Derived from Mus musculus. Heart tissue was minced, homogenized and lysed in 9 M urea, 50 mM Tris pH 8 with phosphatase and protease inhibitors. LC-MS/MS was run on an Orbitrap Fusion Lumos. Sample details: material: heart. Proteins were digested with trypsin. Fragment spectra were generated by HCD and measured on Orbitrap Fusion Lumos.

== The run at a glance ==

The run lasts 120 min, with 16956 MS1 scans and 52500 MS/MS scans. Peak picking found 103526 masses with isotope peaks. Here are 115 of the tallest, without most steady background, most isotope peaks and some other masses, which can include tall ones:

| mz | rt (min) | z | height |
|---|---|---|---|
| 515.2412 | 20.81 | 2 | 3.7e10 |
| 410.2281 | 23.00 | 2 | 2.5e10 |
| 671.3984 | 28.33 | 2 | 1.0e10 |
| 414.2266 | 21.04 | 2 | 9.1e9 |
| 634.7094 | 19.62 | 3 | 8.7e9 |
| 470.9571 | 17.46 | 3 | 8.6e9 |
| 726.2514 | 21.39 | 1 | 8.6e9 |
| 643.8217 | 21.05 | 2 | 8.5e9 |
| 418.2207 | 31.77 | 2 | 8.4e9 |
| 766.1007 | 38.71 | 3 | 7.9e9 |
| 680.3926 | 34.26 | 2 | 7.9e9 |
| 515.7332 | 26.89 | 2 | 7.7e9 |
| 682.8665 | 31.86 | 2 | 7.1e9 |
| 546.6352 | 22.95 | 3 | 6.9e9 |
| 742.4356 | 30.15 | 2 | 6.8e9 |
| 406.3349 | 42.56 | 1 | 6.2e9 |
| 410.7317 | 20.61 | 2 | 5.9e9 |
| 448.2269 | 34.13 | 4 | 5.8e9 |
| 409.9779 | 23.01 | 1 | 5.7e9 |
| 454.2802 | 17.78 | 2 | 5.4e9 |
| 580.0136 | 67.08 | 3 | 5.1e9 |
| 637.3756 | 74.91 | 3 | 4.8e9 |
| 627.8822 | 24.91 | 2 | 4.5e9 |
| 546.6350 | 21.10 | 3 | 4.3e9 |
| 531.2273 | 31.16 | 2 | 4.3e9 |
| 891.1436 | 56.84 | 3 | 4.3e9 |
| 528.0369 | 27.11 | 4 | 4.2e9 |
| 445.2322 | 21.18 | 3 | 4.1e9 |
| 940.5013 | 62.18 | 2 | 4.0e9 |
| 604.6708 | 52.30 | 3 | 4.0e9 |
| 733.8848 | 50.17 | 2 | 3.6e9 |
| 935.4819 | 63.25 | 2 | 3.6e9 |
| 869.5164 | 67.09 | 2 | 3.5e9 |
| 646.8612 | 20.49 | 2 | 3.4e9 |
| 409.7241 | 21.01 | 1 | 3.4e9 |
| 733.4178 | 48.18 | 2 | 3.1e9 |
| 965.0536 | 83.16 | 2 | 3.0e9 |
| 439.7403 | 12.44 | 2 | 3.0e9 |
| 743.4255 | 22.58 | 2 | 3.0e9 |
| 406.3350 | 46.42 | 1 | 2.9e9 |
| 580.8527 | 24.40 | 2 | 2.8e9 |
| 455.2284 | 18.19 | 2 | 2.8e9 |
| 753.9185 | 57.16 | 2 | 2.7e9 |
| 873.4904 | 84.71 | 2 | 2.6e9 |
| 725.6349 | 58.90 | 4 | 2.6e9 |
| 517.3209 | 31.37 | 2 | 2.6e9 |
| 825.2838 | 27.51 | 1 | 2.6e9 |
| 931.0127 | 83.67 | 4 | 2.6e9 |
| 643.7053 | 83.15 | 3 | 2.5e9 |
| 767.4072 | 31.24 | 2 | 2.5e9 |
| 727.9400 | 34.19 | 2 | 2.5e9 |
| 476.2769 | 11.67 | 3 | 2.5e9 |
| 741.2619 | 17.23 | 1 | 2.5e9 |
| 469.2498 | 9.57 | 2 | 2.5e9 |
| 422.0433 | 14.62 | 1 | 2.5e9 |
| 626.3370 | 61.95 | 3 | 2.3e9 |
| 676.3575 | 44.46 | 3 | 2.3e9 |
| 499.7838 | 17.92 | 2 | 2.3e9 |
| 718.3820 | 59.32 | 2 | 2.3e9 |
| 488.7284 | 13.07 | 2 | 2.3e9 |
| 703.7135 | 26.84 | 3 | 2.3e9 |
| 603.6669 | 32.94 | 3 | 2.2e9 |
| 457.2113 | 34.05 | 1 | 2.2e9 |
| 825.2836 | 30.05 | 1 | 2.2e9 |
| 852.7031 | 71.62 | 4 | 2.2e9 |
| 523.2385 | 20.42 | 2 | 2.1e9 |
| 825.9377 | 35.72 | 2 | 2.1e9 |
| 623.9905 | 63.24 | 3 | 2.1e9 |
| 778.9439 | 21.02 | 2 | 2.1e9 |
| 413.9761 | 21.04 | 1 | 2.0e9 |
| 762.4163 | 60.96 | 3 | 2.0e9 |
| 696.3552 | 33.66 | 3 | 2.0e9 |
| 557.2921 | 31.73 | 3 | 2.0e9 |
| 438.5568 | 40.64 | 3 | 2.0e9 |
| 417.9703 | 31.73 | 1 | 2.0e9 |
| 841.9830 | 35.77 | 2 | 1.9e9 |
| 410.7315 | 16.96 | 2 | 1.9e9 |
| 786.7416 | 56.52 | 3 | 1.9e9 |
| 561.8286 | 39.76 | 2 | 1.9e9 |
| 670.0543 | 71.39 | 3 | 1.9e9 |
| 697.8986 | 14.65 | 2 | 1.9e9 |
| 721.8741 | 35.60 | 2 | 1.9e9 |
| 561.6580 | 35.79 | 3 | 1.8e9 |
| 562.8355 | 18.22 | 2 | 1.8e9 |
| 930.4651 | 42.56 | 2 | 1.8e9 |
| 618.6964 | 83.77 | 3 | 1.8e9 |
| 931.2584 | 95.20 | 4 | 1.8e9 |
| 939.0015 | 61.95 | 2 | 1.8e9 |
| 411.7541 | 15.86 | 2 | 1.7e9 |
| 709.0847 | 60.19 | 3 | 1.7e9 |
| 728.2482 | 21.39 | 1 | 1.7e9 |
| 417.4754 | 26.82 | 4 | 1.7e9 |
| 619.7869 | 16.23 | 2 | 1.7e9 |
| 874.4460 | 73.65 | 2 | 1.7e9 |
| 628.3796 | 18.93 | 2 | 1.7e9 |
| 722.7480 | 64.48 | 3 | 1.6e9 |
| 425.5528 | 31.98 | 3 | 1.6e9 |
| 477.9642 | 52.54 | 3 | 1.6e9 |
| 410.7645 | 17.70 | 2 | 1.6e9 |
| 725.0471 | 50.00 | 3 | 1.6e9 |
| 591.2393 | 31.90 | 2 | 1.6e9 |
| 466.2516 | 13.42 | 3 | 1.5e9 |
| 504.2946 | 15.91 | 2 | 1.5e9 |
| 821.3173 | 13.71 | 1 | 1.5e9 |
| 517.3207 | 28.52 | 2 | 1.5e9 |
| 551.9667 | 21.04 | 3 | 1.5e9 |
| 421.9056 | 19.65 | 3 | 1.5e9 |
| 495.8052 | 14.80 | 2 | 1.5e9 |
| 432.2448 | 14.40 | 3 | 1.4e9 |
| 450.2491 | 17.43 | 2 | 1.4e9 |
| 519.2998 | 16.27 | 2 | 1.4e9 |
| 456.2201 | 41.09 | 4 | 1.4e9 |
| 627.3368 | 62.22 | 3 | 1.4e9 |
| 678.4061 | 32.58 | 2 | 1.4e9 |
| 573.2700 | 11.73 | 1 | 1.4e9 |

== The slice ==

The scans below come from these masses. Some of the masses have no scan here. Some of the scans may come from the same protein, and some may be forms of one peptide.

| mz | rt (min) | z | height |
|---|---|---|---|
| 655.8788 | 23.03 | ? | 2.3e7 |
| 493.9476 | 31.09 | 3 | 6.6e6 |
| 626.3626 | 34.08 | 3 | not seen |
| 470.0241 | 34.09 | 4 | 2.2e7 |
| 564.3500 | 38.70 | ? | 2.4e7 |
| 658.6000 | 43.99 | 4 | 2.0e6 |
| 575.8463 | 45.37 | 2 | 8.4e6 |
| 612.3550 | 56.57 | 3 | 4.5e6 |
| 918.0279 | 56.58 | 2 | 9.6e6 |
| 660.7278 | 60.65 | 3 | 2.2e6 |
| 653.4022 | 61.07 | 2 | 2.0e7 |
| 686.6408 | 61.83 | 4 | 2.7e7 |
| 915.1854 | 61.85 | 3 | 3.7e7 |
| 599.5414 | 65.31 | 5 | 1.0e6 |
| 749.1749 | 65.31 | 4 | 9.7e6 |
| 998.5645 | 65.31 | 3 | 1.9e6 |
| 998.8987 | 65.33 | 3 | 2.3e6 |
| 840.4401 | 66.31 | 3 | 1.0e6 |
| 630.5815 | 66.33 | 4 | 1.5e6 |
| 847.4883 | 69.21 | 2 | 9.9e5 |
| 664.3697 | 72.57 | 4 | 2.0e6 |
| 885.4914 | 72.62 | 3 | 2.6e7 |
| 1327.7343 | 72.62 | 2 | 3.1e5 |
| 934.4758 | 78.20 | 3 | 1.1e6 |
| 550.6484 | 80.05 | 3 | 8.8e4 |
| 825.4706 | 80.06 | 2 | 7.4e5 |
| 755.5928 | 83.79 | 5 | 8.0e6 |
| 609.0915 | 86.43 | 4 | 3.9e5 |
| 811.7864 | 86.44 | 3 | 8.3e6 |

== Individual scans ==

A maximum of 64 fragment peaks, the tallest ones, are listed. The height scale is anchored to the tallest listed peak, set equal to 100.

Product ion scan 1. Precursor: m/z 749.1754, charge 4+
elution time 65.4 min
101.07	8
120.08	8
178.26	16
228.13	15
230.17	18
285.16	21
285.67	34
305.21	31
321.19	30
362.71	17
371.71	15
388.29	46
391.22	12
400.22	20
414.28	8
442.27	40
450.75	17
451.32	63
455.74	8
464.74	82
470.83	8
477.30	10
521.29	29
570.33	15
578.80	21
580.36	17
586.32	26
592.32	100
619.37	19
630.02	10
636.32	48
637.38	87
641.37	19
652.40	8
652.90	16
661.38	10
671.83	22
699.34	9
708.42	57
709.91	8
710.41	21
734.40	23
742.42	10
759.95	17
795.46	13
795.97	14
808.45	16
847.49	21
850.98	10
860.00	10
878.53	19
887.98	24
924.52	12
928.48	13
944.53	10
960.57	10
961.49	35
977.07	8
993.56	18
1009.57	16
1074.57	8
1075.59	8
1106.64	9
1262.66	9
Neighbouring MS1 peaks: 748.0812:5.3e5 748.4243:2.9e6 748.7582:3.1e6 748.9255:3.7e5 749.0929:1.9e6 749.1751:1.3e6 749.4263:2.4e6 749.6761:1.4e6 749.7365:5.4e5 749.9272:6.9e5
Top candidate: (tmtpro)-HQATGELDDAK(tmtpro)IIDGLAGEK(tmtpro)
Assignment confidence: 0.99
From: von Willebrand factor A domain-containing protein 8 (Vwa8, Q8CC88)
Peak labels:
b11+++: 592.32
y3: 637.38
b6++: 464.74
y1: 451.32
y4: 708.42
b9++: 636.32
b1: 442.27
b2++: 285.67
whole tag: 305.21
b3++: 321.19
b7++: 521.29
b11++: 887.98
DDAK(tmtpro) internal: 734.40
b10++: 671.83
b8++: 578.80
b5++: 400.22
b3: 641.37
y6: 878.53
y3-H2O: 619.37
y7: 993.56
b4-H2O++: 362.71
y2: 580.36
b2: 570.33
b4++: 371.71
b6: 928.48
b5-H2O++: 391.22
b12++: 944.53
b4: 742.42
b12+++: 630.02
y8: 1106.64
immonium Q: 101.07
b6-H2O++: 455.74
y13++: 977.07
a1: 414.28

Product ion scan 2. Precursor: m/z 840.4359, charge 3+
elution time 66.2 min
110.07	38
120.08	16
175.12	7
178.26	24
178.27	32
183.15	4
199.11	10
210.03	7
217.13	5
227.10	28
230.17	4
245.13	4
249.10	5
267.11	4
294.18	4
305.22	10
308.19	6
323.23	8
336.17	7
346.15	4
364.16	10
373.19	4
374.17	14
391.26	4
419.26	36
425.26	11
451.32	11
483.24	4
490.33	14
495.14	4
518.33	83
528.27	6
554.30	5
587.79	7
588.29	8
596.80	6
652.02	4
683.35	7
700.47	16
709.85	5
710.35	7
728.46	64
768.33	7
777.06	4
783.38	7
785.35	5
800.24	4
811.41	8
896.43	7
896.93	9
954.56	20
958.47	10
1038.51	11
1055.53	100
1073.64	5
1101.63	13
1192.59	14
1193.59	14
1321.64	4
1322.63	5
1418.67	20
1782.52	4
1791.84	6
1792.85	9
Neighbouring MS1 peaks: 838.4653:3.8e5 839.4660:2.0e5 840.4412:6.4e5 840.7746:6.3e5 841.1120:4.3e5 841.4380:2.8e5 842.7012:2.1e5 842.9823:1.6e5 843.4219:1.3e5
Top candidate: (tmtpro)-NVPLPEFPEHPFQEEHLR
Assignment confidence: 0.99
From: Insulin-degrading enzyme (Ide, Q9JHR7)
Peak labels:
y8: 1055.53
b2: 518.33
b4: 728.46
immonium H: 110.07
b1: 419.26
PE internal: 227.10
b6: 954.56
y11: 1418.67
immonium F: 120.08
a4: 700.47
PEF internal: 374.17
y9 13C: 1193.59
a2: 490.33
y9: 1192.59
b7: 1101.63
y3: 425.26
y8-NH3: 1038.51
PE-CO internal: 199.11
whole tag: 305.22
y7: 958.47
PEH internal: 364.16
y14 13C: 1792.85
y14++ 13C: 896.93
y6: 811.41
y9-H2O++ 13C: 588.29
y9-H2O++: 587.79
y11++ 13C: 710.35
y1: 175.12
y14++: 896.43
y12++: 783.38
y5: 683.35
PFQEEH internal: 768.33
y9++: 596.80
y8++: 528.27
y14: 1791.84
EH-H2O internal: 249.10
y4: 554.30
y11++: 709.85
a7: 1073.64
FP-CO internal: 217.13
y10: 1321.64
EH internal: 267.11
a1: 391.26
FP internal: 245.13
PFQ internal: 373.19
PEH-H2O internal: 346.15

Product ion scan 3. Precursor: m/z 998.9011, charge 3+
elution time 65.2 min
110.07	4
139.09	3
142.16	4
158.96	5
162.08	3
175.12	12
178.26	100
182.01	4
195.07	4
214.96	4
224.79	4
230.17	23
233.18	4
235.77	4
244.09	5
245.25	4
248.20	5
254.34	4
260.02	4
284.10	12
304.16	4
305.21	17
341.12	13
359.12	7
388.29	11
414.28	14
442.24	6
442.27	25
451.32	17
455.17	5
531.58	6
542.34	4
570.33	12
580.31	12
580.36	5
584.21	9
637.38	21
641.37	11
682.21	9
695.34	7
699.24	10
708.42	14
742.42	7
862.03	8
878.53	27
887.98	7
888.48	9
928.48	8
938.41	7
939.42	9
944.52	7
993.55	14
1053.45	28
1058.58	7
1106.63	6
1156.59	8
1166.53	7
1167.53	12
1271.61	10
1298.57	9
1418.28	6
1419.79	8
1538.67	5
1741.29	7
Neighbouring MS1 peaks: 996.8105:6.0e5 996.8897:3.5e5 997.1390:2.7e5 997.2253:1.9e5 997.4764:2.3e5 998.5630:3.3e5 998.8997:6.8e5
Top candidate: (tmtpro)-HQATGELDDAK(tmtpro)IIDGLAGEK(tmtpro) selected as M+1
Assignment confidence: 0.99
From: von Willebrand factor A domain-containing protein 8 (Vwa8, Q8CC88)
Peak labels:
y6: 878.53
b1: 442.27
y3: 637.38
y1: 451.32
whole tag: 305.21
a1: 414.28
y7: 993.55
y4: 708.42
b2: 570.33
b3: 641.37
b9: 1271.61
b11++ 13C: 888.48
y11++: 862.03
b8: 1156.59
b6: 928.48
b14++: 1058.58
b4: 742.42
b11++: 887.98
b12++: 944.52
y8: 1106.63
y2: 580.36
a2: 542.34
immonium H: 110.07

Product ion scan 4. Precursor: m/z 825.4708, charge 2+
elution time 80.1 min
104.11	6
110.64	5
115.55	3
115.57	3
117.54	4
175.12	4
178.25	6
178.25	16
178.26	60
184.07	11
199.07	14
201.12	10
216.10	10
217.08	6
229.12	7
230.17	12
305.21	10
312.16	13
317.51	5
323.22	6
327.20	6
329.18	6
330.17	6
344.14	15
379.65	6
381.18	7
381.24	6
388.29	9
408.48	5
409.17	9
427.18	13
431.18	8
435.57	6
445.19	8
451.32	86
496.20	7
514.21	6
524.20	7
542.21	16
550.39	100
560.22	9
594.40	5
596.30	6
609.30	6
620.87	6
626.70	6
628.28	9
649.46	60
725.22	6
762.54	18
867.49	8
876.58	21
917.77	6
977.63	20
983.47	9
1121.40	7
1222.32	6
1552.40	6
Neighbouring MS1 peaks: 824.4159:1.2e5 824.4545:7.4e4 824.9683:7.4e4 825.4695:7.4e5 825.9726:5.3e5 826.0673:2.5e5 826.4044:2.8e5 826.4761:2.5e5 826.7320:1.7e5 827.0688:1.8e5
Top candidate: ESLDDLTNLVVK(tmtpro)
Assignment confidence: 0.99
From: Insulin-degrading enzyme (Ide, Q9JHR7)
Peak labels:
y2: 550.39
y1: 451.32
y3: 649.46
y5: 876.58
y6: 977.63
y4: 762.54
b5-H2O: 542.21
LDD internal: 344.14
b2-H2O: 199.07
b3-H2O: 312.16
b4-H2O: 427.18
whole tag: 305.21
SL internal: 201.12
TN internal: 216.10
b5: 560.22
b9-H2O: 983.47
SLDD internal: 431.18
b4: 445.19
LD internal: 229.12
NLV internal: 327.20
LTN internal: 329.18
b3: 330.17
b2: 217.08

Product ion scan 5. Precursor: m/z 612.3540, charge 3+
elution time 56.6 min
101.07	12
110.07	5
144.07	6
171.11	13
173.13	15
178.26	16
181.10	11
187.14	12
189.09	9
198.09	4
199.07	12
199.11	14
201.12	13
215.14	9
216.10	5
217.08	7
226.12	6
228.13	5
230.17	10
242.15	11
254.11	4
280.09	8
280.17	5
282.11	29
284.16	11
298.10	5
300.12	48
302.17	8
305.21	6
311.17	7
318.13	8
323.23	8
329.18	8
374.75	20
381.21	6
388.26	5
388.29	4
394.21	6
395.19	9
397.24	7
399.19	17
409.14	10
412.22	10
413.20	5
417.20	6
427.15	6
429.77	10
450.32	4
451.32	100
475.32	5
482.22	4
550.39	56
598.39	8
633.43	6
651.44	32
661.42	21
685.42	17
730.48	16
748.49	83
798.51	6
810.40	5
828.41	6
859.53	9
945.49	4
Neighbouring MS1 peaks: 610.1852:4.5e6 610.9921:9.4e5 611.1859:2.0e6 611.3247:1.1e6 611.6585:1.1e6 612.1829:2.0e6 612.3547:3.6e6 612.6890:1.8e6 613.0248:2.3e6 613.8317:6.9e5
Top candidate: DTTVQSLTLQPTVK(tmtpro)
Assignment confidence: 0.99
From: von Willebrand factor A domain-containing protein 8 (Vwa8, Q8CC88)
Peak labels:
y1: 451.32
y4: 748.49
y2: 550.39
b3-H2O: 300.12
y3: 651.44
y4++: 374.75
b4-H2O: 399.19
y4-H2O: 730.48
TV-CO internal: 173.13
PT internal: 199.11
PT-CO internal: 171.11
TV internal: 201.12
LT-CO internal: 187.14
b2-H2O: 199.07
immonium Q: 101.07
TTV-H2O internal: 284.16
PT-H2O internal: 181.10
LQ internal: 242.15
y5-H2O++: 429.77
y5-NH3: 859.53
a2: 189.09
LT internal: 215.14
b3: 318.13
TVQ internal: 329.18
TTV internal: 302.17
b2: 217.08
TVQ-H2O internal: 311.17
b4: 417.20
whole tag: 305.21
y3-H2O: 633.43
b8-H2O: 828.41
QP internal: 226.12
VQ internal: 228.13
QS internal: 216.10
QS-H2O internal: 198.09

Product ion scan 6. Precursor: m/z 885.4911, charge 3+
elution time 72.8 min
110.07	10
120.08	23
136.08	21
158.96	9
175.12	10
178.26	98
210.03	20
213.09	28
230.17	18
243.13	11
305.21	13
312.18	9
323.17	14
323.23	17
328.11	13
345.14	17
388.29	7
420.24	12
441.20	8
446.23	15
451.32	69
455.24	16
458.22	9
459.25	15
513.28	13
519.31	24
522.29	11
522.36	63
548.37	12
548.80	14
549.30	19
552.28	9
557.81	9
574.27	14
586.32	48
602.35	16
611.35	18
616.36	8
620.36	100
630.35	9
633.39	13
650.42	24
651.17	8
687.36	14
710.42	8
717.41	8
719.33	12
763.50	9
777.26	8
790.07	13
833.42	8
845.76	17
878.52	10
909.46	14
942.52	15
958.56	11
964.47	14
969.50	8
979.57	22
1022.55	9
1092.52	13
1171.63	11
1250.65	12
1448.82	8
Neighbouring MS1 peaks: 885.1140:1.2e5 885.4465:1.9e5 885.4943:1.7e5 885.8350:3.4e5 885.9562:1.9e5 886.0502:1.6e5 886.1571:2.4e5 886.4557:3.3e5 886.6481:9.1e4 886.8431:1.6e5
Top candidate: (tmtpro)-DVTPPQTAGYIEVTDLQAK(tmtpro)
Assignment confidence: 0.99
From: von Willebrand factor A domain-containing protein 8 (Vwa8, Q8CC88)
Peak labels:
b3: 620.36
y1: 451.32
y2: 522.36
y3: 650.42
b2: 519.31
y6: 979.57
immonium Y: 136.08
b3-H2O: 602.35
b6: 942.52
PPQ internal: 323.17
y3-NH3: 633.39
whole tag: 305.21
b1: 420.24
b9: 1171.63
y5: 878.52
y4: 763.50
PPQTAG internal: 552.28
TDLQ internal: 458.22
b4: 717.41

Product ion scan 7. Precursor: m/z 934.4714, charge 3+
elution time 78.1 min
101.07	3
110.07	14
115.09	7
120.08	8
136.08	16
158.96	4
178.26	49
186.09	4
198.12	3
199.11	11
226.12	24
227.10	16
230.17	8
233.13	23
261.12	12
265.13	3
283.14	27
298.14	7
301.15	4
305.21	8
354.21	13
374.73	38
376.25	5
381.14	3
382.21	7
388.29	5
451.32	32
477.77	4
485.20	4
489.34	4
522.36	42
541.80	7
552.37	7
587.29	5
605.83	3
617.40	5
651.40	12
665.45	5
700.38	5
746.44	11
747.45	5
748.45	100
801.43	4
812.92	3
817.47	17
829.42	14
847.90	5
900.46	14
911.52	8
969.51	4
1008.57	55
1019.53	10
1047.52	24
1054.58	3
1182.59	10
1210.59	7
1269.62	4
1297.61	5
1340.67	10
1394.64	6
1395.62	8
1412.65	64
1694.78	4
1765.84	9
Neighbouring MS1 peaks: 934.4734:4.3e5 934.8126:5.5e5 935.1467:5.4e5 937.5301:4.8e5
Top candidate: RGPFELEAFYSDPQGVPYPEAK(tmtpro)
Assignment confidence: 0.90
From: Heat shock protein 105 kDa (Hsph1, Q61699)
Peak labels:
y4: 748.45
b12: 1412.65
y6: 1008.57
y2: 522.36
y4++: 374.73
y1: 451.32
PQG internal: 283.14
b9: 1047.52
PQ internal: 226.12
PY-CO internal: 233.13
immonium Y: 136.08
PE internal: 227.10
b8: 900.46
b7: 829.42
PY internal: 261.12
y3: 651.40
PE-CO internal: 199.11
a9: 1019.53
a10: 1182.59
y5: 911.52
whole tag: 305.21
immonium F: 120.08
b12-NH3: 1395.62
PEA internal: 298.14
PQGV internal: 382.21
b10: 1210.59
b12-H2O: 1394.64
b5: 587.29
b11: 1297.61
b15++: 847.90
b6: 700.38
QG internal: 186.09
b15: 1694.78
a7: 801.43
a11: 1269.62
immonium Q: 101.07
PQ-CO internal: 198.12

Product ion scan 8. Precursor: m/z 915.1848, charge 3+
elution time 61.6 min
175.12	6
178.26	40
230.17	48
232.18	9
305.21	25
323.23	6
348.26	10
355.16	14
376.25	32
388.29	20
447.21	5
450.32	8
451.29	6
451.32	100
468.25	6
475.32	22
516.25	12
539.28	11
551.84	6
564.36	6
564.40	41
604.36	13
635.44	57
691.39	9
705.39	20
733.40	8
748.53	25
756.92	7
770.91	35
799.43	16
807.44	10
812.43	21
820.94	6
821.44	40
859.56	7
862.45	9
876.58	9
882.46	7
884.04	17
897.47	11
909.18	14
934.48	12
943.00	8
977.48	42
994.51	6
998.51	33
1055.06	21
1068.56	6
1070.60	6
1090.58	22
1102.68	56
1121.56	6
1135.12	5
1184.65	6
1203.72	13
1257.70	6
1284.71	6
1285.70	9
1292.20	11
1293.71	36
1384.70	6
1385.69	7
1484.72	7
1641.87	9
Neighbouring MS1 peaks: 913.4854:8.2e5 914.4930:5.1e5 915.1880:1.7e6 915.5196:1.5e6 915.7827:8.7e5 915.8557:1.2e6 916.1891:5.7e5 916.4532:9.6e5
Top candidate: (tmtpro)-AVEEEDK(tmtpro)MTPEQLAIK(tmtpro)
Assignment confidence: 0.99
From: 26S proteasome non-ATPase regulatory subunit 14 (Psmd14, O35593)
Peak labels:
y1: 451.32
y3: 635.44
y7: 1102.68
b6: 977.48
y2: 564.40
b9++: 821.44
b8++: 770.91
b12++: 998.51
b1: 376.25
whole tag: 305.21
y4: 748.53
b2: 475.32
b14++: 1090.58
b13++: 1055.06
b9-H2O++: 812.43
b7++: 705.39
y10++: 884.04
PEQ internal: 355.16
prec-H2O+++: 909.18
b3: 604.36
y8: 1203.72
b11++: 934.48
PEQLA internal: 539.28
a1: 348.26
b5: 862.45
b9: 1641.87
y5: 876.58
b4: 733.40
y5-NH3: 859.56
y7++: 551.84
y13++: 1070.60
PEQL internal: 468.25
y15++: 1184.65
y14++: 1135.12

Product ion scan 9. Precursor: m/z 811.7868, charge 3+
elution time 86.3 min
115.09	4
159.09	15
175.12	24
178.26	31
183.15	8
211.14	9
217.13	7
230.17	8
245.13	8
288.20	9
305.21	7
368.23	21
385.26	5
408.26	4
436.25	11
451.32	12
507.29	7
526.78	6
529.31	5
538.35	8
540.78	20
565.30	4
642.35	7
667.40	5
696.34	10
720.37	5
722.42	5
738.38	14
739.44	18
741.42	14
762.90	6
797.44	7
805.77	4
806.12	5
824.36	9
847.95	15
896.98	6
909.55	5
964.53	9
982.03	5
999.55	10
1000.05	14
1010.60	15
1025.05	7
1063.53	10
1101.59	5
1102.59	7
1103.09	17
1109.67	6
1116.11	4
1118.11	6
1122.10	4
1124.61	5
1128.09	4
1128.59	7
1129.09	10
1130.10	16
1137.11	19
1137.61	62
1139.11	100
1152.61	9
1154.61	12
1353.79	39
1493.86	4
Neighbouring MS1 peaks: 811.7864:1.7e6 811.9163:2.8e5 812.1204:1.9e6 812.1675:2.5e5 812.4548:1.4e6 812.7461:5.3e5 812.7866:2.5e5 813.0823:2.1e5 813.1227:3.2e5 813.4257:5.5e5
Top candidate: (tmtpro)-MASGSWRPFVTVAPLGSPLR
Assignment confidence: 0.99
From: von Willebrand factor A domain-containing protein 8 (Vwa8, Q8CC88)
Peak labels:
y13: 1353.79
y1: 175.12
y3-NH3: 368.23
b7++: 540.78
y7: 739.44
y10: 1010.60
immonium W: 159.09
b13++: 847.95
y19++ 13C: 1000.05
b5: 738.38
b1: 436.25
y19++: 999.55
b7-NH3: 1063.53
y2: 288.20
b2: 507.29
b17++: 1025.05
whole tag: 305.21
b11++: 762.90
y11: 1109.67
y5: 529.31
b5-H2O: 720.37
y3: 385.26
y9: 909.55
y7-NH3: 722.42
a1: 408.26
prec-H2O+++: 805.77

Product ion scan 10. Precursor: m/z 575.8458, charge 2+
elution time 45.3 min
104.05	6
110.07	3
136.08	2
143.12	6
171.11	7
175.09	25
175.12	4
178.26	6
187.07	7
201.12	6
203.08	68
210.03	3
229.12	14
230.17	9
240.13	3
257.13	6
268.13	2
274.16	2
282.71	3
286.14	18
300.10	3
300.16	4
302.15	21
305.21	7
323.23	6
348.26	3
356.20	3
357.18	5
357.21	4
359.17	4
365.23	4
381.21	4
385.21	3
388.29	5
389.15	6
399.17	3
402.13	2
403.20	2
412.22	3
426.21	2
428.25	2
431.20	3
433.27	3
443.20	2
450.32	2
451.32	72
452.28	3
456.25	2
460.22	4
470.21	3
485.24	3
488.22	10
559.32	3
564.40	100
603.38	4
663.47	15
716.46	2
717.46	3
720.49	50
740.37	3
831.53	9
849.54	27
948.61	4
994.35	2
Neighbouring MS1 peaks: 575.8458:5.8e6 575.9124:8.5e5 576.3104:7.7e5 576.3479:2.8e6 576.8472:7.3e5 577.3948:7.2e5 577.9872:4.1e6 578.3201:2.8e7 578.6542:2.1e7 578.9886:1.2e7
Top candidate: MAVEGVLK(tmtpro)
Assignment confidence: 0.99
From: von Willebrand factor A domain-containing protein 8 (Vwa8, Q8CC88)
Peak labels:
y2: 564.40
y1: 451.32
b2: 203.08
y4: 720.49
y5: 849.54
a2: 175.09
b3: 302.15
VEG internal: 286.14
y3: 663.47
VE internal: 229.12
b5: 488.22
y5-H2O: 831.53
whole tag: 305.21
AV internal: 171.11
EG internal: 187.07
VE-CO internal: 201.12
immonium M: 104.05
AV-CO internal: 143.12
AVEG internal: 357.18
a5: 460.22
y6: 948.61
AVE internal: 300.16
b4: 431.20
b5-H2O: 470.21
VEGV internal: 385.21
a3: 274.16
VEG-H2O internal: 268.13
a4: 403.20

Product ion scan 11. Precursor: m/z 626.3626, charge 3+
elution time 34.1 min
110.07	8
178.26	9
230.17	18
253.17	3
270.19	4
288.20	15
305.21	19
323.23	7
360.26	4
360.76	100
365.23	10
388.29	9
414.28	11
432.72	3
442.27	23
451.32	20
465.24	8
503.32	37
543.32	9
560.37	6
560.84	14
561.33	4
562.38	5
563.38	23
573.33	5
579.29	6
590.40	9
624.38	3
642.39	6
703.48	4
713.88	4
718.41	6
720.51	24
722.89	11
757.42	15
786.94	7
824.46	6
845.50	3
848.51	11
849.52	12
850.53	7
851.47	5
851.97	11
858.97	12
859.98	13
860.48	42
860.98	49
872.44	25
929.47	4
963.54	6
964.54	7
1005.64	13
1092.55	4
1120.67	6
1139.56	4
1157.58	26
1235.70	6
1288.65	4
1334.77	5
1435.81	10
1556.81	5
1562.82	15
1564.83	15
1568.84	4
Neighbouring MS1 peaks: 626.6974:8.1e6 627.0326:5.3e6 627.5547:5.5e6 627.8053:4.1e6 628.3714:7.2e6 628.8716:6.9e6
Top candidate: (tmtpro)-HTVDDGLDIRK(tmtpro)
Assignment confidence: 0.99
From: Cullin-associated NEDD8-dissociated protein 1 (Cand1, Q6ZQ38)
Peak labels:
y3++: 360.76
y6++: 503.32
b8: 1157.58
b5: 872.44
y3: 720.51
b1: 442.27
y1: 451.32
whole tag: 305.21
b4: 757.42
y7++: 560.84
y6: 1005.64
a1: 414.28
y10: 1435.81
b2: 543.32
y2-NH3: 590.40
immonium H: 110.07
b6++: 465.24
y8: 1235.70
b3: 642.39
y10++: 718.41
y7: 1120.67
b8++: 579.29
y9: 1334.77
IR internal: 270.19
b10++: 713.88
b8-H2O: 1139.56
y3-NH3: 703.48
b6: 929.47
b3-H2O: 624.38

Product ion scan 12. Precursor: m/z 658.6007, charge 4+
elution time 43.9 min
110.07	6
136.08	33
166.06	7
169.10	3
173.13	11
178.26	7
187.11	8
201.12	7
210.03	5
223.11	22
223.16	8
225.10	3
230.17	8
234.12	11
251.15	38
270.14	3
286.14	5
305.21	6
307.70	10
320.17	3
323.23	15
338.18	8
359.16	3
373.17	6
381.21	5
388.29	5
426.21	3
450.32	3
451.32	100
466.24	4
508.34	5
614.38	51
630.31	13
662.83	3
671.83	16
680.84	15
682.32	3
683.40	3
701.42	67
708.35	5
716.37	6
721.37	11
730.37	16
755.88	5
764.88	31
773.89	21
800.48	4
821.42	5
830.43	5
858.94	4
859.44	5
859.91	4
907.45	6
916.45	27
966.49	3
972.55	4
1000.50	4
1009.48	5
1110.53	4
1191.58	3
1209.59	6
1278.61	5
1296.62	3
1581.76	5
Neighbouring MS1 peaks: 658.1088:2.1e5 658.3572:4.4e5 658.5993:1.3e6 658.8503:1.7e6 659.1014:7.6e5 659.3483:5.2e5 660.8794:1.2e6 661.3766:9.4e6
Top candidate: (tmtpro)-LHSGATDSGETVSIGDVSYK(tmtpro)
Assignment confidence: 0.99
From: von Willebrand factor A domain-containing protein 8 (Vwa8, Q8CC88)
Peak labels:
y1: 451.32
y3: 701.42
y2: 614.38
immonium Y: 136.08
b13-H2O++: 764.88
b16++: 916.45
b13++: 773.89
b11-H2O++: 671.83
b12++: 730.37
b11++: 680.84
b10++: 630.31
TV-CO internal: 173.13
b12-H2O++: 721.37
y2++: 307.70
VS internal: 187.11
TV internal: 201.12
b16-H2O++: 907.45
immonium H: 110.07
whole tag: 305.21
SIGD internal: 373.17
b15++ 13C: 859.44
b14-H2O++: 821.42
b14++: 830.43
IGD internal: 286.14
b18-H2O++: 1000.50
b15++: 858.94
y4: 800.48
VS-H2O internal: 169.10
y3-H2O: 683.40
HS internal: 225.10
GDVS internal: 359.16

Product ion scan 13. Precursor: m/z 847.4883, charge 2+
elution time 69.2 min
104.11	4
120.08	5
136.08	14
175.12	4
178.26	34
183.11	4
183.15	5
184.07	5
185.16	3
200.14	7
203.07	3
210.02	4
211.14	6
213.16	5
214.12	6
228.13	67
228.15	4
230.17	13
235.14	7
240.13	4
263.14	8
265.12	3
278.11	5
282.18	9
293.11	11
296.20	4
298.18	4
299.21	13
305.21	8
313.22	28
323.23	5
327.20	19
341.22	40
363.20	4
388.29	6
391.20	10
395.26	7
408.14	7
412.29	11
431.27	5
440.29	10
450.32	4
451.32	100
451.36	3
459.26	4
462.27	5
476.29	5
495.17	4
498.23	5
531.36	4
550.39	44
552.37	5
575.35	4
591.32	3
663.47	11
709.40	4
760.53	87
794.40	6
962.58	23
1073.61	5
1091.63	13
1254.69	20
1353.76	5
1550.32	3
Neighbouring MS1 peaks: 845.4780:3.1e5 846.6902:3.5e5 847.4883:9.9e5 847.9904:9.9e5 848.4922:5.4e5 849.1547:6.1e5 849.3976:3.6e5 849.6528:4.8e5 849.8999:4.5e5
Top candidate: GGLIVYEDSPLVK(tmtpro)
Assignment confidence: 0.99
From: von Willebrand factor A domain-containing protein 8 (Vwa8, Q8CC88)
Peak labels:
y1: 451.32
y4: 760.53
b3: 228.13
y2: 550.39
b4: 341.22
a4: 313.22
y6: 962.58
y8: 1254.69
immonium Y: 136.08
y7: 1091.63
a5: 412.29
y3: 663.47
YE internal: 293.11
b5: 440.29
whole tag: 305.21
VY internal: 263.14
YED internal: 408.14
VY-CO internal: 235.14
a3: 200.14
PL internal: 211.14
y9: 1353.76
IV internal: 213.16
PL-CO internal: 183.15
y7-H2O: 1073.61
YEDS internal: 495.17
SPL internal: 298.18
YE-CO internal: 265.12
IV-CO internal: 185.16
DS internal: 203.07

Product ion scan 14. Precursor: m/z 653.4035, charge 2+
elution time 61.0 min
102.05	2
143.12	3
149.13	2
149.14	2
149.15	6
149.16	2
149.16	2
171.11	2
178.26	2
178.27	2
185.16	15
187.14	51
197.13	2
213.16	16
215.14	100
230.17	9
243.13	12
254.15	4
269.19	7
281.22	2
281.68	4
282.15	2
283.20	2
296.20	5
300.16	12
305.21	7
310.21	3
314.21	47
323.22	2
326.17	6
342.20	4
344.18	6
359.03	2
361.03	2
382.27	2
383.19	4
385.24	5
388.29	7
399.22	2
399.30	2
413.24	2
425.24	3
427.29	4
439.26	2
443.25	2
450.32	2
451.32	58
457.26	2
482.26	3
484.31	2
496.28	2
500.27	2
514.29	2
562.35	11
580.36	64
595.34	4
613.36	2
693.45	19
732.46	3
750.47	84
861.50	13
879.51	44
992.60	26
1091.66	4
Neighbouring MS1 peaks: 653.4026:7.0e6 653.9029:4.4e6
Top candidate: TLVLEGLEK(tmtpro)
Assignment confidence: 0.99
From: von Willebrand factor A domain-containing protein 8 (Vwa8, Q8CC88)
Peak labels:
b2: 215.14
y4: 750.47
y2: 580.36
y1: 451.32
a2: 187.14
b3: 314.21
y5: 879.51
y6: 992.60
y3: 693.45
LV internal: 213.16
LV-CO internal: 185.16
y5-H2O: 861.50
LE internal: 243.13
LEG internal: 300.16
y2-H2O: 562.35
whole tag: 305.21
b3-H2O: 296.20
y7: 1091.66
b6-H2O: 595.34
VLE internal: 342.20
b4: 427.29
GL-CO internal: 143.12
y4-H2O: 732.46
VLEG internal: 399.22
b2-H2O: 197.13
a4: 399.30
immonium E: 102.05
LEG-H2O internal: 282.15
b6: 613.36
GL internal: 171.11
LEGL internal: 413.24

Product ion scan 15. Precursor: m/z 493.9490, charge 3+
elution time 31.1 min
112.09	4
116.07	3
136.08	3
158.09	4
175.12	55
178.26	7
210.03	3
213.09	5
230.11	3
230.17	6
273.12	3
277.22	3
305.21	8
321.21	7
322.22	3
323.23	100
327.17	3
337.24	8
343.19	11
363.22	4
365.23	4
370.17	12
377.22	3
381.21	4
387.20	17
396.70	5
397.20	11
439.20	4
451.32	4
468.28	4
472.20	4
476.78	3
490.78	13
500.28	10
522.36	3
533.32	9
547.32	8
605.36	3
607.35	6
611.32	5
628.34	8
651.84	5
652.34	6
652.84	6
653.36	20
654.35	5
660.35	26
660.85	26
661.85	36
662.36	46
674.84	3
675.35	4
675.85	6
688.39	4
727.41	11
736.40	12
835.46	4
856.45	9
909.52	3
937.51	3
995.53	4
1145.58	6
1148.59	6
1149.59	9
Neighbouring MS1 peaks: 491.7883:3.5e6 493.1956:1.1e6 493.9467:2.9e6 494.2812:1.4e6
Top candidate: (tmtpro)-YREVQLPDR
Assignment confidence: 0.99
From: Insulin-degrading enzyme (Ide, Q9JHR7)
Peak labels:
y1: 175.12
b8++: 653.36
y3: 387.20
b5++: 490.78
b3-NH3: 736.40
y3-NH3: 370.17
y6: 727.41
y4: 500.28
y7: 856.45
y5: 628.34
whole tag: 305.21
b6++: 547.32
b2-NH3: 607.35
y5-NH3: 611.32
y8-NH3: 995.53
b1: 468.28
immonium R-NH3: 112.09
y1-NH3: 158.09
b4-NH3: 835.46
immonium Y: 136.08
y2-NH3: 273.12
b3++: 377.22

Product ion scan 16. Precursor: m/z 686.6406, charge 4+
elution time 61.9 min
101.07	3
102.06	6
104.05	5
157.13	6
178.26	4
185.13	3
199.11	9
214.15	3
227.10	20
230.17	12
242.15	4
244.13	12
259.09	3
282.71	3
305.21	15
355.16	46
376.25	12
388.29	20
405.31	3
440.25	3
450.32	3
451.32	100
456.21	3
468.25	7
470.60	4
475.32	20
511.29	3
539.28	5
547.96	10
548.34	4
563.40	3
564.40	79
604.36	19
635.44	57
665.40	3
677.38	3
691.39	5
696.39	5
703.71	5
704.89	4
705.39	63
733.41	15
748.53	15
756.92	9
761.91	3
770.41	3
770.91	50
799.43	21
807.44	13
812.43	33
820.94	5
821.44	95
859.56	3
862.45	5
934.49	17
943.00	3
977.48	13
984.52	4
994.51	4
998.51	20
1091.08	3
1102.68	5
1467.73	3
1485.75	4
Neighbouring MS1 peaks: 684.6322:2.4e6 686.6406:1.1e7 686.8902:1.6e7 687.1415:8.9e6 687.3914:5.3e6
The same neutral mass as scan 8, in a different charge state and at about the same time. Recurring here: scan 8's b9++, b11++, b12++, y1, y2, y3, y4 and y7.
Top candidate: (tmtpro)-AVEEEDK(tmtpro)MTPEQLAIK(tmtpro)
Assignment confidence: 0.99
From: 26S proteasome non-ATPase regulatory subunit 14 (Psmd14, O35593)
Peak labels:
y1: 451.32
b9++: 821.44
y2: 564.40
b7++: 705.39
y3: 635.44
b8++: 770.91
PEQ internal: 355.16
b9-H2O++: 812.43
PE internal: 227.10
b12++: 998.51
b2: 475.32
b3: 604.36
b11++: 934.49
whole tag: 305.21
b4: 733.41
y4: 748.53
b6: 977.48
b1: 376.25
TP internal: 199.11
PEQL internal: 468.25
LA-CO internal: 157.13
immonium E: 102.06
y7: 1102.68
PEQLA internal: 539.28
b5: 862.45
b7-H2O++: 696.39
immonium M: 104.05
DK(tmtpro) internal: 548.34
QL internal: 242.15
TPEQ internal: 456.21
y5-NH3: 859.56
EDK(tmtpro) internal: 677.38
immonium Q: 101.07
b8-H2O++: 761.91
QL-CO internal: 214.15
y2++: 282.71
LA internal: 185.13
K(tmtpro)MT internal: 665.40
EE internal: 259.09

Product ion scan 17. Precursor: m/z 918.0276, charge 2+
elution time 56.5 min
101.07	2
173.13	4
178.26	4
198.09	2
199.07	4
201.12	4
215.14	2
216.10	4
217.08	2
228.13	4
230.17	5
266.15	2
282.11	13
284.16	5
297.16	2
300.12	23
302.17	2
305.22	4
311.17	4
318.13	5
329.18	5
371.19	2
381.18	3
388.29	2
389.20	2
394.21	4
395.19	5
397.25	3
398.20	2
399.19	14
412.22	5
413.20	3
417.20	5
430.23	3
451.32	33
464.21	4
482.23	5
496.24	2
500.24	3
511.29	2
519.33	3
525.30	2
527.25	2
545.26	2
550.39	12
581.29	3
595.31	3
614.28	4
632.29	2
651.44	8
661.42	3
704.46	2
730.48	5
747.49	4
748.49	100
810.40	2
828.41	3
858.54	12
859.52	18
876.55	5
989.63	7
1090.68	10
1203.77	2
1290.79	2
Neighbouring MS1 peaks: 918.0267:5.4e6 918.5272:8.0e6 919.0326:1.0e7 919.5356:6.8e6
Same neutral mass as scan 5, in a different charge state and at about the same time. Shared peaks include scan 5's b2, b3, b4, y1, y2, y3 and y4.
Top candidate: DTTVQSLTLQPTVK(tmtpro)
Assignment confidence: 0.99
From: von Willebrand factor A domain-containing protein 8 (Vwa8, Q8CC88)
Peak labels:
y4: 748.49
y1: 451.32
b3-H2O: 300.12
y5-NH3: 859.52
b4-H2O: 399.19
y2: 550.39
y5-H2O: 858.54
y7: 1090.68
y3: 651.44
y6: 989.63
y5: 876.55
b3: 318.13
y4-H2O: 730.48
b4: 417.20
TTV-H2O internal: 284.16
TVQ internal: 329.18
VQ internal: 228.13
TV-CO internal: 173.13
whole tag: 305.22
TV internal: 201.12
b2-H2O: 199.07
QS internal: 216.10
TVQ-H2O internal: 311.17
b6-H2O: 614.28
b8-H2O: 828.41
TTVQ internal: 430.23
b2: 217.08
LT internal: 215.14
b6: 632.29
QS-H2O internal: 198.09
b5: 545.26
y9: 1290.79
y8: 1203.77
immonium Q: 101.07
TTV internal: 302.17
b5-H2O: 527.25
a4: 389.20

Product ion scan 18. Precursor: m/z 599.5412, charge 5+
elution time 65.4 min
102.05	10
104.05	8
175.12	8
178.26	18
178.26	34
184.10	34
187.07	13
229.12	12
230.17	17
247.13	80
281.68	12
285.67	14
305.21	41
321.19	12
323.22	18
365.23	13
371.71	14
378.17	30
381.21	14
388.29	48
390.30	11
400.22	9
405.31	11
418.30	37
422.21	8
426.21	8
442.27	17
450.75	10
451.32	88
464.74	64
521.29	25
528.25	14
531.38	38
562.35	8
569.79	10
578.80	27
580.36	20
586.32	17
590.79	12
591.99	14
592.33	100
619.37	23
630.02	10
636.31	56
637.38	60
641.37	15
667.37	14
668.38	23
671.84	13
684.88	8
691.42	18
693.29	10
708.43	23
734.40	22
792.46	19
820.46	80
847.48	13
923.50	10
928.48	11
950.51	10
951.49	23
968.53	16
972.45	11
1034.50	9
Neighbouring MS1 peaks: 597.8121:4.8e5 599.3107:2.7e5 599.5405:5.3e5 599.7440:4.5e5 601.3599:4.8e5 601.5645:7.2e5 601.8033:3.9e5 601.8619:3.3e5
Same neutral mass as scan 1, at another charge and at about the same time. The peaks in common include that scan's b9++, b10++, b11+++, b12+++, y1, y2, y3 and y4.
Top candidate: (tmtpro)-HQATGELDDAK(tmtpro)IIDGLAGEK(tmtpro)
Assignment confidence: 0.99
From: von Willebrand factor A domain-containing protein 8 (Vwa8, Q8CC88)
Peak labels:
b11+++: 592.33
y1: 451.32
b6++: 464.74
y3: 637.38
b9++: 636.31
whole tag: 305.21
b8++: 578.80
b7++: 521.29
y4: 708.43
y3-H2O: 619.37
DDAK(tmtpro) internal: 734.40
y2: 580.36
b1: 442.27
b3: 641.37
b2++: 285.67
b4++: 371.71
b10++: 671.84
GE internal: 187.07
b3++: 321.19
y2-H2O++: 281.68
LD internal: 229.12
b6: 928.48
b8-H2O++: 569.79
b12+++: 630.02
immonium E: 102.05
b5++: 400.22
y2-H2O: 562.35

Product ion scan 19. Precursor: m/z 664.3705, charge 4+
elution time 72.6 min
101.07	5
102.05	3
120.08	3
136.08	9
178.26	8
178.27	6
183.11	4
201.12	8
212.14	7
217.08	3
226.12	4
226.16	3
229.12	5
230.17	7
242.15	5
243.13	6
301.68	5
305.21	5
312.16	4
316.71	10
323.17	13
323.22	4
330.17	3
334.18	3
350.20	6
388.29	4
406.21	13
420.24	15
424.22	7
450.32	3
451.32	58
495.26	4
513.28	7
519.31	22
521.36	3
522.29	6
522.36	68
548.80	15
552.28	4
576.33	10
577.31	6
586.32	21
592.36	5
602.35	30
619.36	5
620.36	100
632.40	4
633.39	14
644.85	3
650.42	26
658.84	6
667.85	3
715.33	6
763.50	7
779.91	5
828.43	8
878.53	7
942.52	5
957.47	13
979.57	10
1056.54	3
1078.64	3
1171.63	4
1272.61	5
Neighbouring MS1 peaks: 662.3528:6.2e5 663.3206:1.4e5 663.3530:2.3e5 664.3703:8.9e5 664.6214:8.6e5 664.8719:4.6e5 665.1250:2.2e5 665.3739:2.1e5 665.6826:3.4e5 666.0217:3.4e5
The same neutral mass as scan 6, at another charge and at about the same time. The peaks in common include scan 6's b6, b9, y1, y2, y3, y4, y5 and y6.
Top candidate: (tmtpro)-DVTPPQTAGYIEVTDLQAK(tmtpro)
Assignment confidence: 0.99
From: von Willebrand factor A domain-containing protein 8 (Vwa8, Q8CC88)
Peak labels:
b3: 620.36
y2: 522.36
y1: 451.32
b3-H2O: 602.35
y3: 650.42
b2: 519.31
b1: 420.24
y3-NH3: 633.39
PPQ internal: 323.17
y6: 979.57
immonium Y: 136.08
VT internal: 201.12
y5: 878.53
y4: 763.50
TPPQ internal: 424.22
IE internal: 243.13
a3: 592.36
LQ internal: 242.15
immonium Q: 101.07
b6: 942.52
whole tag: 305.21
EV internal: 229.12
VT-H2O internal: 183.11
PPQTA internal: 495.26
PQ internal: 226.12
y3-H2O: 632.40
EVT-H2O internal: 312.16
PPQTAG internal: 552.28
b9: 1171.63
TD internal: 217.08
GYI internal: 334.18
immonium E: 102.05
y7: 1078.64
y1++: 226.16
EVT internal: 330.17

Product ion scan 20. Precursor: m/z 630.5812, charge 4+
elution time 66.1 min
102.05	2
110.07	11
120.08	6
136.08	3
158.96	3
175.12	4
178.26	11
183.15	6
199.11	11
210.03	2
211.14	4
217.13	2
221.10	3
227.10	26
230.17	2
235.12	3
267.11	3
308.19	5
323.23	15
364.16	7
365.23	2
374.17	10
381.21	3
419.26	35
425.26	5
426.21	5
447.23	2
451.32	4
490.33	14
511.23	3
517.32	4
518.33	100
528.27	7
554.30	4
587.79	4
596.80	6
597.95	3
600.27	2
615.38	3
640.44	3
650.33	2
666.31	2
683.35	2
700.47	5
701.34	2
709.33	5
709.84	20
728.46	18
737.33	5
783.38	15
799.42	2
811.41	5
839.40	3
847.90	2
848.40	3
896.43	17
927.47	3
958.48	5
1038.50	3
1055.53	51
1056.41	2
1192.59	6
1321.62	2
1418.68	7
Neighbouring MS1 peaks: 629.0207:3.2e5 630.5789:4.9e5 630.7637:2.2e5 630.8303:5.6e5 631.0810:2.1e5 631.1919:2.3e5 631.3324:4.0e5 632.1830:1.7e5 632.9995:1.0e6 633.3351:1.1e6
The same neutral mass as scan 2, in a different charge state and at about the same time. Recurring here: that scan's y8++, y9, y9++, y10, y11, y11++, y12++ and y14++.
Top candidate: (tmtpro)-NVPLPEFPEHPFQEEHLR
Assignment confidence: 0.99
From: Insulin-degrading enzyme (Ide, Q9JHR7)
Peak labels:
b2: 518.33
y8: 1055.53
b1: 419.26
PE internal: 227.10
y11++: 709.84
b4: 728.46
y14++: 896.43
y12++: 783.38
a2: 490.33
PE-CO internal: 199.11
immonium H: 110.07
PEF internal: 374.17
y8++: 528.27
PEH internal: 364.16
y11: 1418.68
y9: 1192.59
immonium F: 120.08
y9++: 596.80
PL-CO internal: 183.15
y7: 958.48
y6: 811.41
PEFPEH internal: 737.33
a4: 700.47
y3: 425.26
y4: 554.30
y1: 175.12
y9-H2O++: 587.79
PL internal: 211.14
b3: 615.38
y8-NH3: 1038.50
y13++ 13C: 848.40
y14+++: 597.95
HP internal: 235.12
FPEH internal: 511.23
EH internal: 267.11
PEFPE internal: 600.27
y5: 683.35
y10: 1321.62
immonium E: 102.05
y13++: 847.90
y11-NH3++: 701.34

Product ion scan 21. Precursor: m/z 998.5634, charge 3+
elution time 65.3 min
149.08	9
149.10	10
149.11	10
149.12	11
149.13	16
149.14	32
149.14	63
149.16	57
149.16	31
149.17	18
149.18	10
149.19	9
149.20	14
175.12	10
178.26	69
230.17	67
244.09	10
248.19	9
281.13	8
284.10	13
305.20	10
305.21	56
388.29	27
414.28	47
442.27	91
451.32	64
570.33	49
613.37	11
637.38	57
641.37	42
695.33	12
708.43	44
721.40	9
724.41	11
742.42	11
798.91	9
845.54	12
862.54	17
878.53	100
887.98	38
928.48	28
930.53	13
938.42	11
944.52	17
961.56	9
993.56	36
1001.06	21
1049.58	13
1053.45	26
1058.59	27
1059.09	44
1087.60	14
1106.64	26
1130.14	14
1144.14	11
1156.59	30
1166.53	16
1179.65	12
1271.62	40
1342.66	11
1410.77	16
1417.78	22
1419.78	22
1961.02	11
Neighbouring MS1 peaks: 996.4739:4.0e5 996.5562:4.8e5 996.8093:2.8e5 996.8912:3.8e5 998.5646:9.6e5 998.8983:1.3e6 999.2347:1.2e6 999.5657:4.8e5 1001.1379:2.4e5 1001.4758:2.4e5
The same neutral mass as scan 18, in a different charge state and at about the same time. The peaks in common include scan 18's b1, b3, b6, y1, y3 and y4.
Top candidate: (tmtpro)-HQATGELDDAK(tmtpro)IIDGLAGEK(tmtpro)
Assignment confidence: 0.99
From: von Willebrand factor A domain-containing protein 8 (Vwa8, Q8CC88)
Peak labels:
y6: 878.53
b1: 442.27
y1: 451.32
y3: 637.38
whole tag: 305.21
b2: 570.33
a1: 414.28
b14++ 13C: 1059.09
y4: 708.43
b3: 641.37
b9: 1271.62
b11++: 887.98
y7: 993.56
b8: 1156.59
b6: 928.48
b14++: 1058.59
y8: 1106.64
b13++: 1001.06
b12++: 944.52
b14-H2O++: 1049.58
b4: 742.42
b4-H2O: 724.41
a3: 613.37
b10: 1342.66

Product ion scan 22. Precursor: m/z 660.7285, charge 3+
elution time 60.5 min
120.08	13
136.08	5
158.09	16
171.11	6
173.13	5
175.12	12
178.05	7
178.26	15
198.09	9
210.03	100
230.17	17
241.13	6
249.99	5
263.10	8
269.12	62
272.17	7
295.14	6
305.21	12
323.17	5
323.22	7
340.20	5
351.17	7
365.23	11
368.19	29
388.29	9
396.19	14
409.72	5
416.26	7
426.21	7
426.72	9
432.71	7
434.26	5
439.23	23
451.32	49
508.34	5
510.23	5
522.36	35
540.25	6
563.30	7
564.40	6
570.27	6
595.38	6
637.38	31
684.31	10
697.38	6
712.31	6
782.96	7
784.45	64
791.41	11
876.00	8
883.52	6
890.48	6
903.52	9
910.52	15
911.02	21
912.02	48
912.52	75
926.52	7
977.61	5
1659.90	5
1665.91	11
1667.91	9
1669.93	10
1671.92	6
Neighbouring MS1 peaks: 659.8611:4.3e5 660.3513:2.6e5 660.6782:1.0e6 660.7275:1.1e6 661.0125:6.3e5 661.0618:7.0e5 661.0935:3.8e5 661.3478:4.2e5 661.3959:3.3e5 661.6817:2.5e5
Top candidate: (tmtpro)-EEVEVLK(tmtpro)EQIR
Assignment confidence: 0.90
From: TSC22 domain family protein 3 (Tsc22d3, Q9Z2S7) (or a close relative)
Peak labels:
y1-NH3: 158.09
whole tag: 305.21
y1: 175.12
b4: 791.41
b8++: 782.96
b2: 563.30
y3: 416.26
y7++: 595.38
b5: 890.48
b1: 434.26
y5: 977.61

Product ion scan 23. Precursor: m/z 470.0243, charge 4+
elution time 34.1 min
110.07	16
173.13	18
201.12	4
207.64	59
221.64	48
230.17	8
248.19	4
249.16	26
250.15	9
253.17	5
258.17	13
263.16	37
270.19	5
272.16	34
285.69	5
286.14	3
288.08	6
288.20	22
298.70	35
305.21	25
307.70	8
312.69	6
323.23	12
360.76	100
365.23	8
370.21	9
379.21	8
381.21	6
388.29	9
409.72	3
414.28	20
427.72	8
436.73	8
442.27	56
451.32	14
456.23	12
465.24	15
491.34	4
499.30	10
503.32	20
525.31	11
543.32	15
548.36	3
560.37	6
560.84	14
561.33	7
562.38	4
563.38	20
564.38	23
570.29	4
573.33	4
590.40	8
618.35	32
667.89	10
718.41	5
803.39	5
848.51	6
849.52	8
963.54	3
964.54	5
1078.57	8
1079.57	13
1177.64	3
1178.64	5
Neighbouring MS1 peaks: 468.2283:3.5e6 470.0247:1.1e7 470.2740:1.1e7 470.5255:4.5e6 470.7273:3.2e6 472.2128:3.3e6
The same neutral mass as scan 11, at another charge and at about the same time. The peaks in common include scan 11's b1, b2, b6++, y1, y3++, y6++, y7++ and y10++.
Top candidate: (tmtpro)-HTVDDGLDIRK(tmtpro)
Assignment confidence: 0.99
From: Cullin-associated NEDD8-dissociated protein 1 (Cand1, Q6ZQ38)
Peak labels:
y3++: 360.76
b1: 442.27
b1++: 221.64
b2-H2O++: 263.16
b2++: 272.16
y8++: 618.35
whole tag: 305.21
a1: 414.28
y6++: 503.32
TV-CO internal: 173.13
immonium H: 110.07
b2: 543.32
b6++: 465.24
y7++: 560.84
y1: 451.32
b6-H2O++: 456.23
b2-H2O: 525.31
y9++: 667.89
b4-H2O++: 370.21
b4++: 379.21
b5-H2O++: 427.72
y2-NH3: 590.40
b5++: 436.73
DDG internal: 288.08
b3-H2O++: 312.69
y10++: 718.41
IR internal: 270.19
TV internal: 201.12
b8-H2O++: 570.29
DGL internal: 286.14

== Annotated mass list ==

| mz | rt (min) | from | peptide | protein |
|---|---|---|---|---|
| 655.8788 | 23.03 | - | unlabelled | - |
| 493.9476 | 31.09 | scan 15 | (tmtpro)-YREVQLPDR | Ide |
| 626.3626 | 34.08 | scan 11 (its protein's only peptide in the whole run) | (tmtpro)-HTVDDGLDIRK(tmtpro) | Cand1 (rests on one peptide) |
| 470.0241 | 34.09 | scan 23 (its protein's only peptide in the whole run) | (tmtpro)-HTVDDGLDIRK(tmtpro) | Cand1 (rests on one peptide) |
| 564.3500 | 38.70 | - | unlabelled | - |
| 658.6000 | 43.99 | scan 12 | (tmtpro)-LHSGATDSGETVSIGDVSYK(tmtpro) | Vwa8 |
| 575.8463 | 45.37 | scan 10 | MAVEGVLK(tmtpro) | Vwa8 |
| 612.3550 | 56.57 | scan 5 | DTTVQSLTLQPTVK(tmtpro) | Vwa8 |
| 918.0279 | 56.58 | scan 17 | DTTVQSLTLQPTVK(tmtpro) | Vwa8 |
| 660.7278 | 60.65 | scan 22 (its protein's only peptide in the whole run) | (tmtpro)-EEVEVLK(tmtpro)EQIR | Tsc22d3 (or a close relative) (rests on one peptide) |
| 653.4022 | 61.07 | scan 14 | TLVLEGLEK(tmtpro) | Vwa8 |
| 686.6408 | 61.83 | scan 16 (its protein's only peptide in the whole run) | (tmtpro)-AVEEEDK(tmtpro)MTPEQLAIK(tmtpro) | Psmd14 (rests on one peptide) |
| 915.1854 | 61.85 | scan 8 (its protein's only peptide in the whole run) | (tmtpro)-AVEEEDK(tmtpro)MTPEQLAIK(tmtpro) | Psmd14 (rests on one peptide) |
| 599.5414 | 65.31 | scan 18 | (tmtpro)-HQATGELDDAK(tmtpro)IIDGLAGEK(tmtpro) | Vwa8 |
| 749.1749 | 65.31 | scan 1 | (tmtpro)-HQATGELDDAK(tmtpro)IIDGLAGEK(tmtpro) | Vwa8 |
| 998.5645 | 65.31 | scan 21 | (tmtpro)-HQATGELDDAK(tmtpro)IIDGLAGEK(tmtpro) | Vwa8 |
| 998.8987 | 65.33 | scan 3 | (tmtpro)-HQATGELDDAK(tmtpro)IIDGLAGEK(tmtpro) selected as M+1 | Vwa8 |
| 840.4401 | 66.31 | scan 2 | (tmtpro)-NVPLPEFPEHPFQEEHLR | Ide |
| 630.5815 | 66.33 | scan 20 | (tmtpro)-NVPLPEFPEHPFQEEHLR | Ide |
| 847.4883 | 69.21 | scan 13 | GGLIVYEDSPLVK(tmtpro) | Vwa8 |
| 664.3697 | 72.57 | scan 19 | (tmtpro)-DVTPPQTAGYIEVTDLQAK(tmtpro) | Vwa8 |
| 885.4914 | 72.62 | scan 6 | (tmtpro)-DVTPPQTAGYIEVTDLQAK(tmtpro) | Vwa8 |
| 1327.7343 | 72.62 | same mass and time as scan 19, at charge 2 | (tmtpro)-DVTPPQTAGYIEVTDLQAK(tmtpro) | Vwa8 |
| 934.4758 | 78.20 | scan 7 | RGPFELEAFYSDPQGVPYPEAK(tmtpro) | Hsph1 |
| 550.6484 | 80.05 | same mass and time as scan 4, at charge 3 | ESLDDLTNLVVK(tmtpro) | Ide |
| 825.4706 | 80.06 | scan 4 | ESLDDLTNLVVK(tmtpro) | Ide |
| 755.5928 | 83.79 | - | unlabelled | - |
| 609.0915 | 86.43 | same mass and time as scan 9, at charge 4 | (tmtpro)-MASGSWRPFVTVAPLGSPLR | Vwa8 |
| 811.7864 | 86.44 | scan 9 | (tmtpro)-MASGSWRPFVTVAPLGSPLR | Vwa8 |

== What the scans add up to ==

- Scans 1, 3, 5, 6, 9, 10, 12, 13, 14, 17, 18, 19 and 21: 8 peptides of von Willebrand factor A domain-containing protein 8 (Vwa8, Q8CC88). These scans cover residues 46-65, 171-179, 352-359, 809-835, 1159-1178, 1442-1460 and 1673-1692 of its 1905 residues.
- Scans 2, 4, 15 and 20: 3 peptides of Insulin-degrading enzyme (Ide, Q9JHR7). These scans cover residues 262-273, 282-299 and 766-774 of its 1019 residues.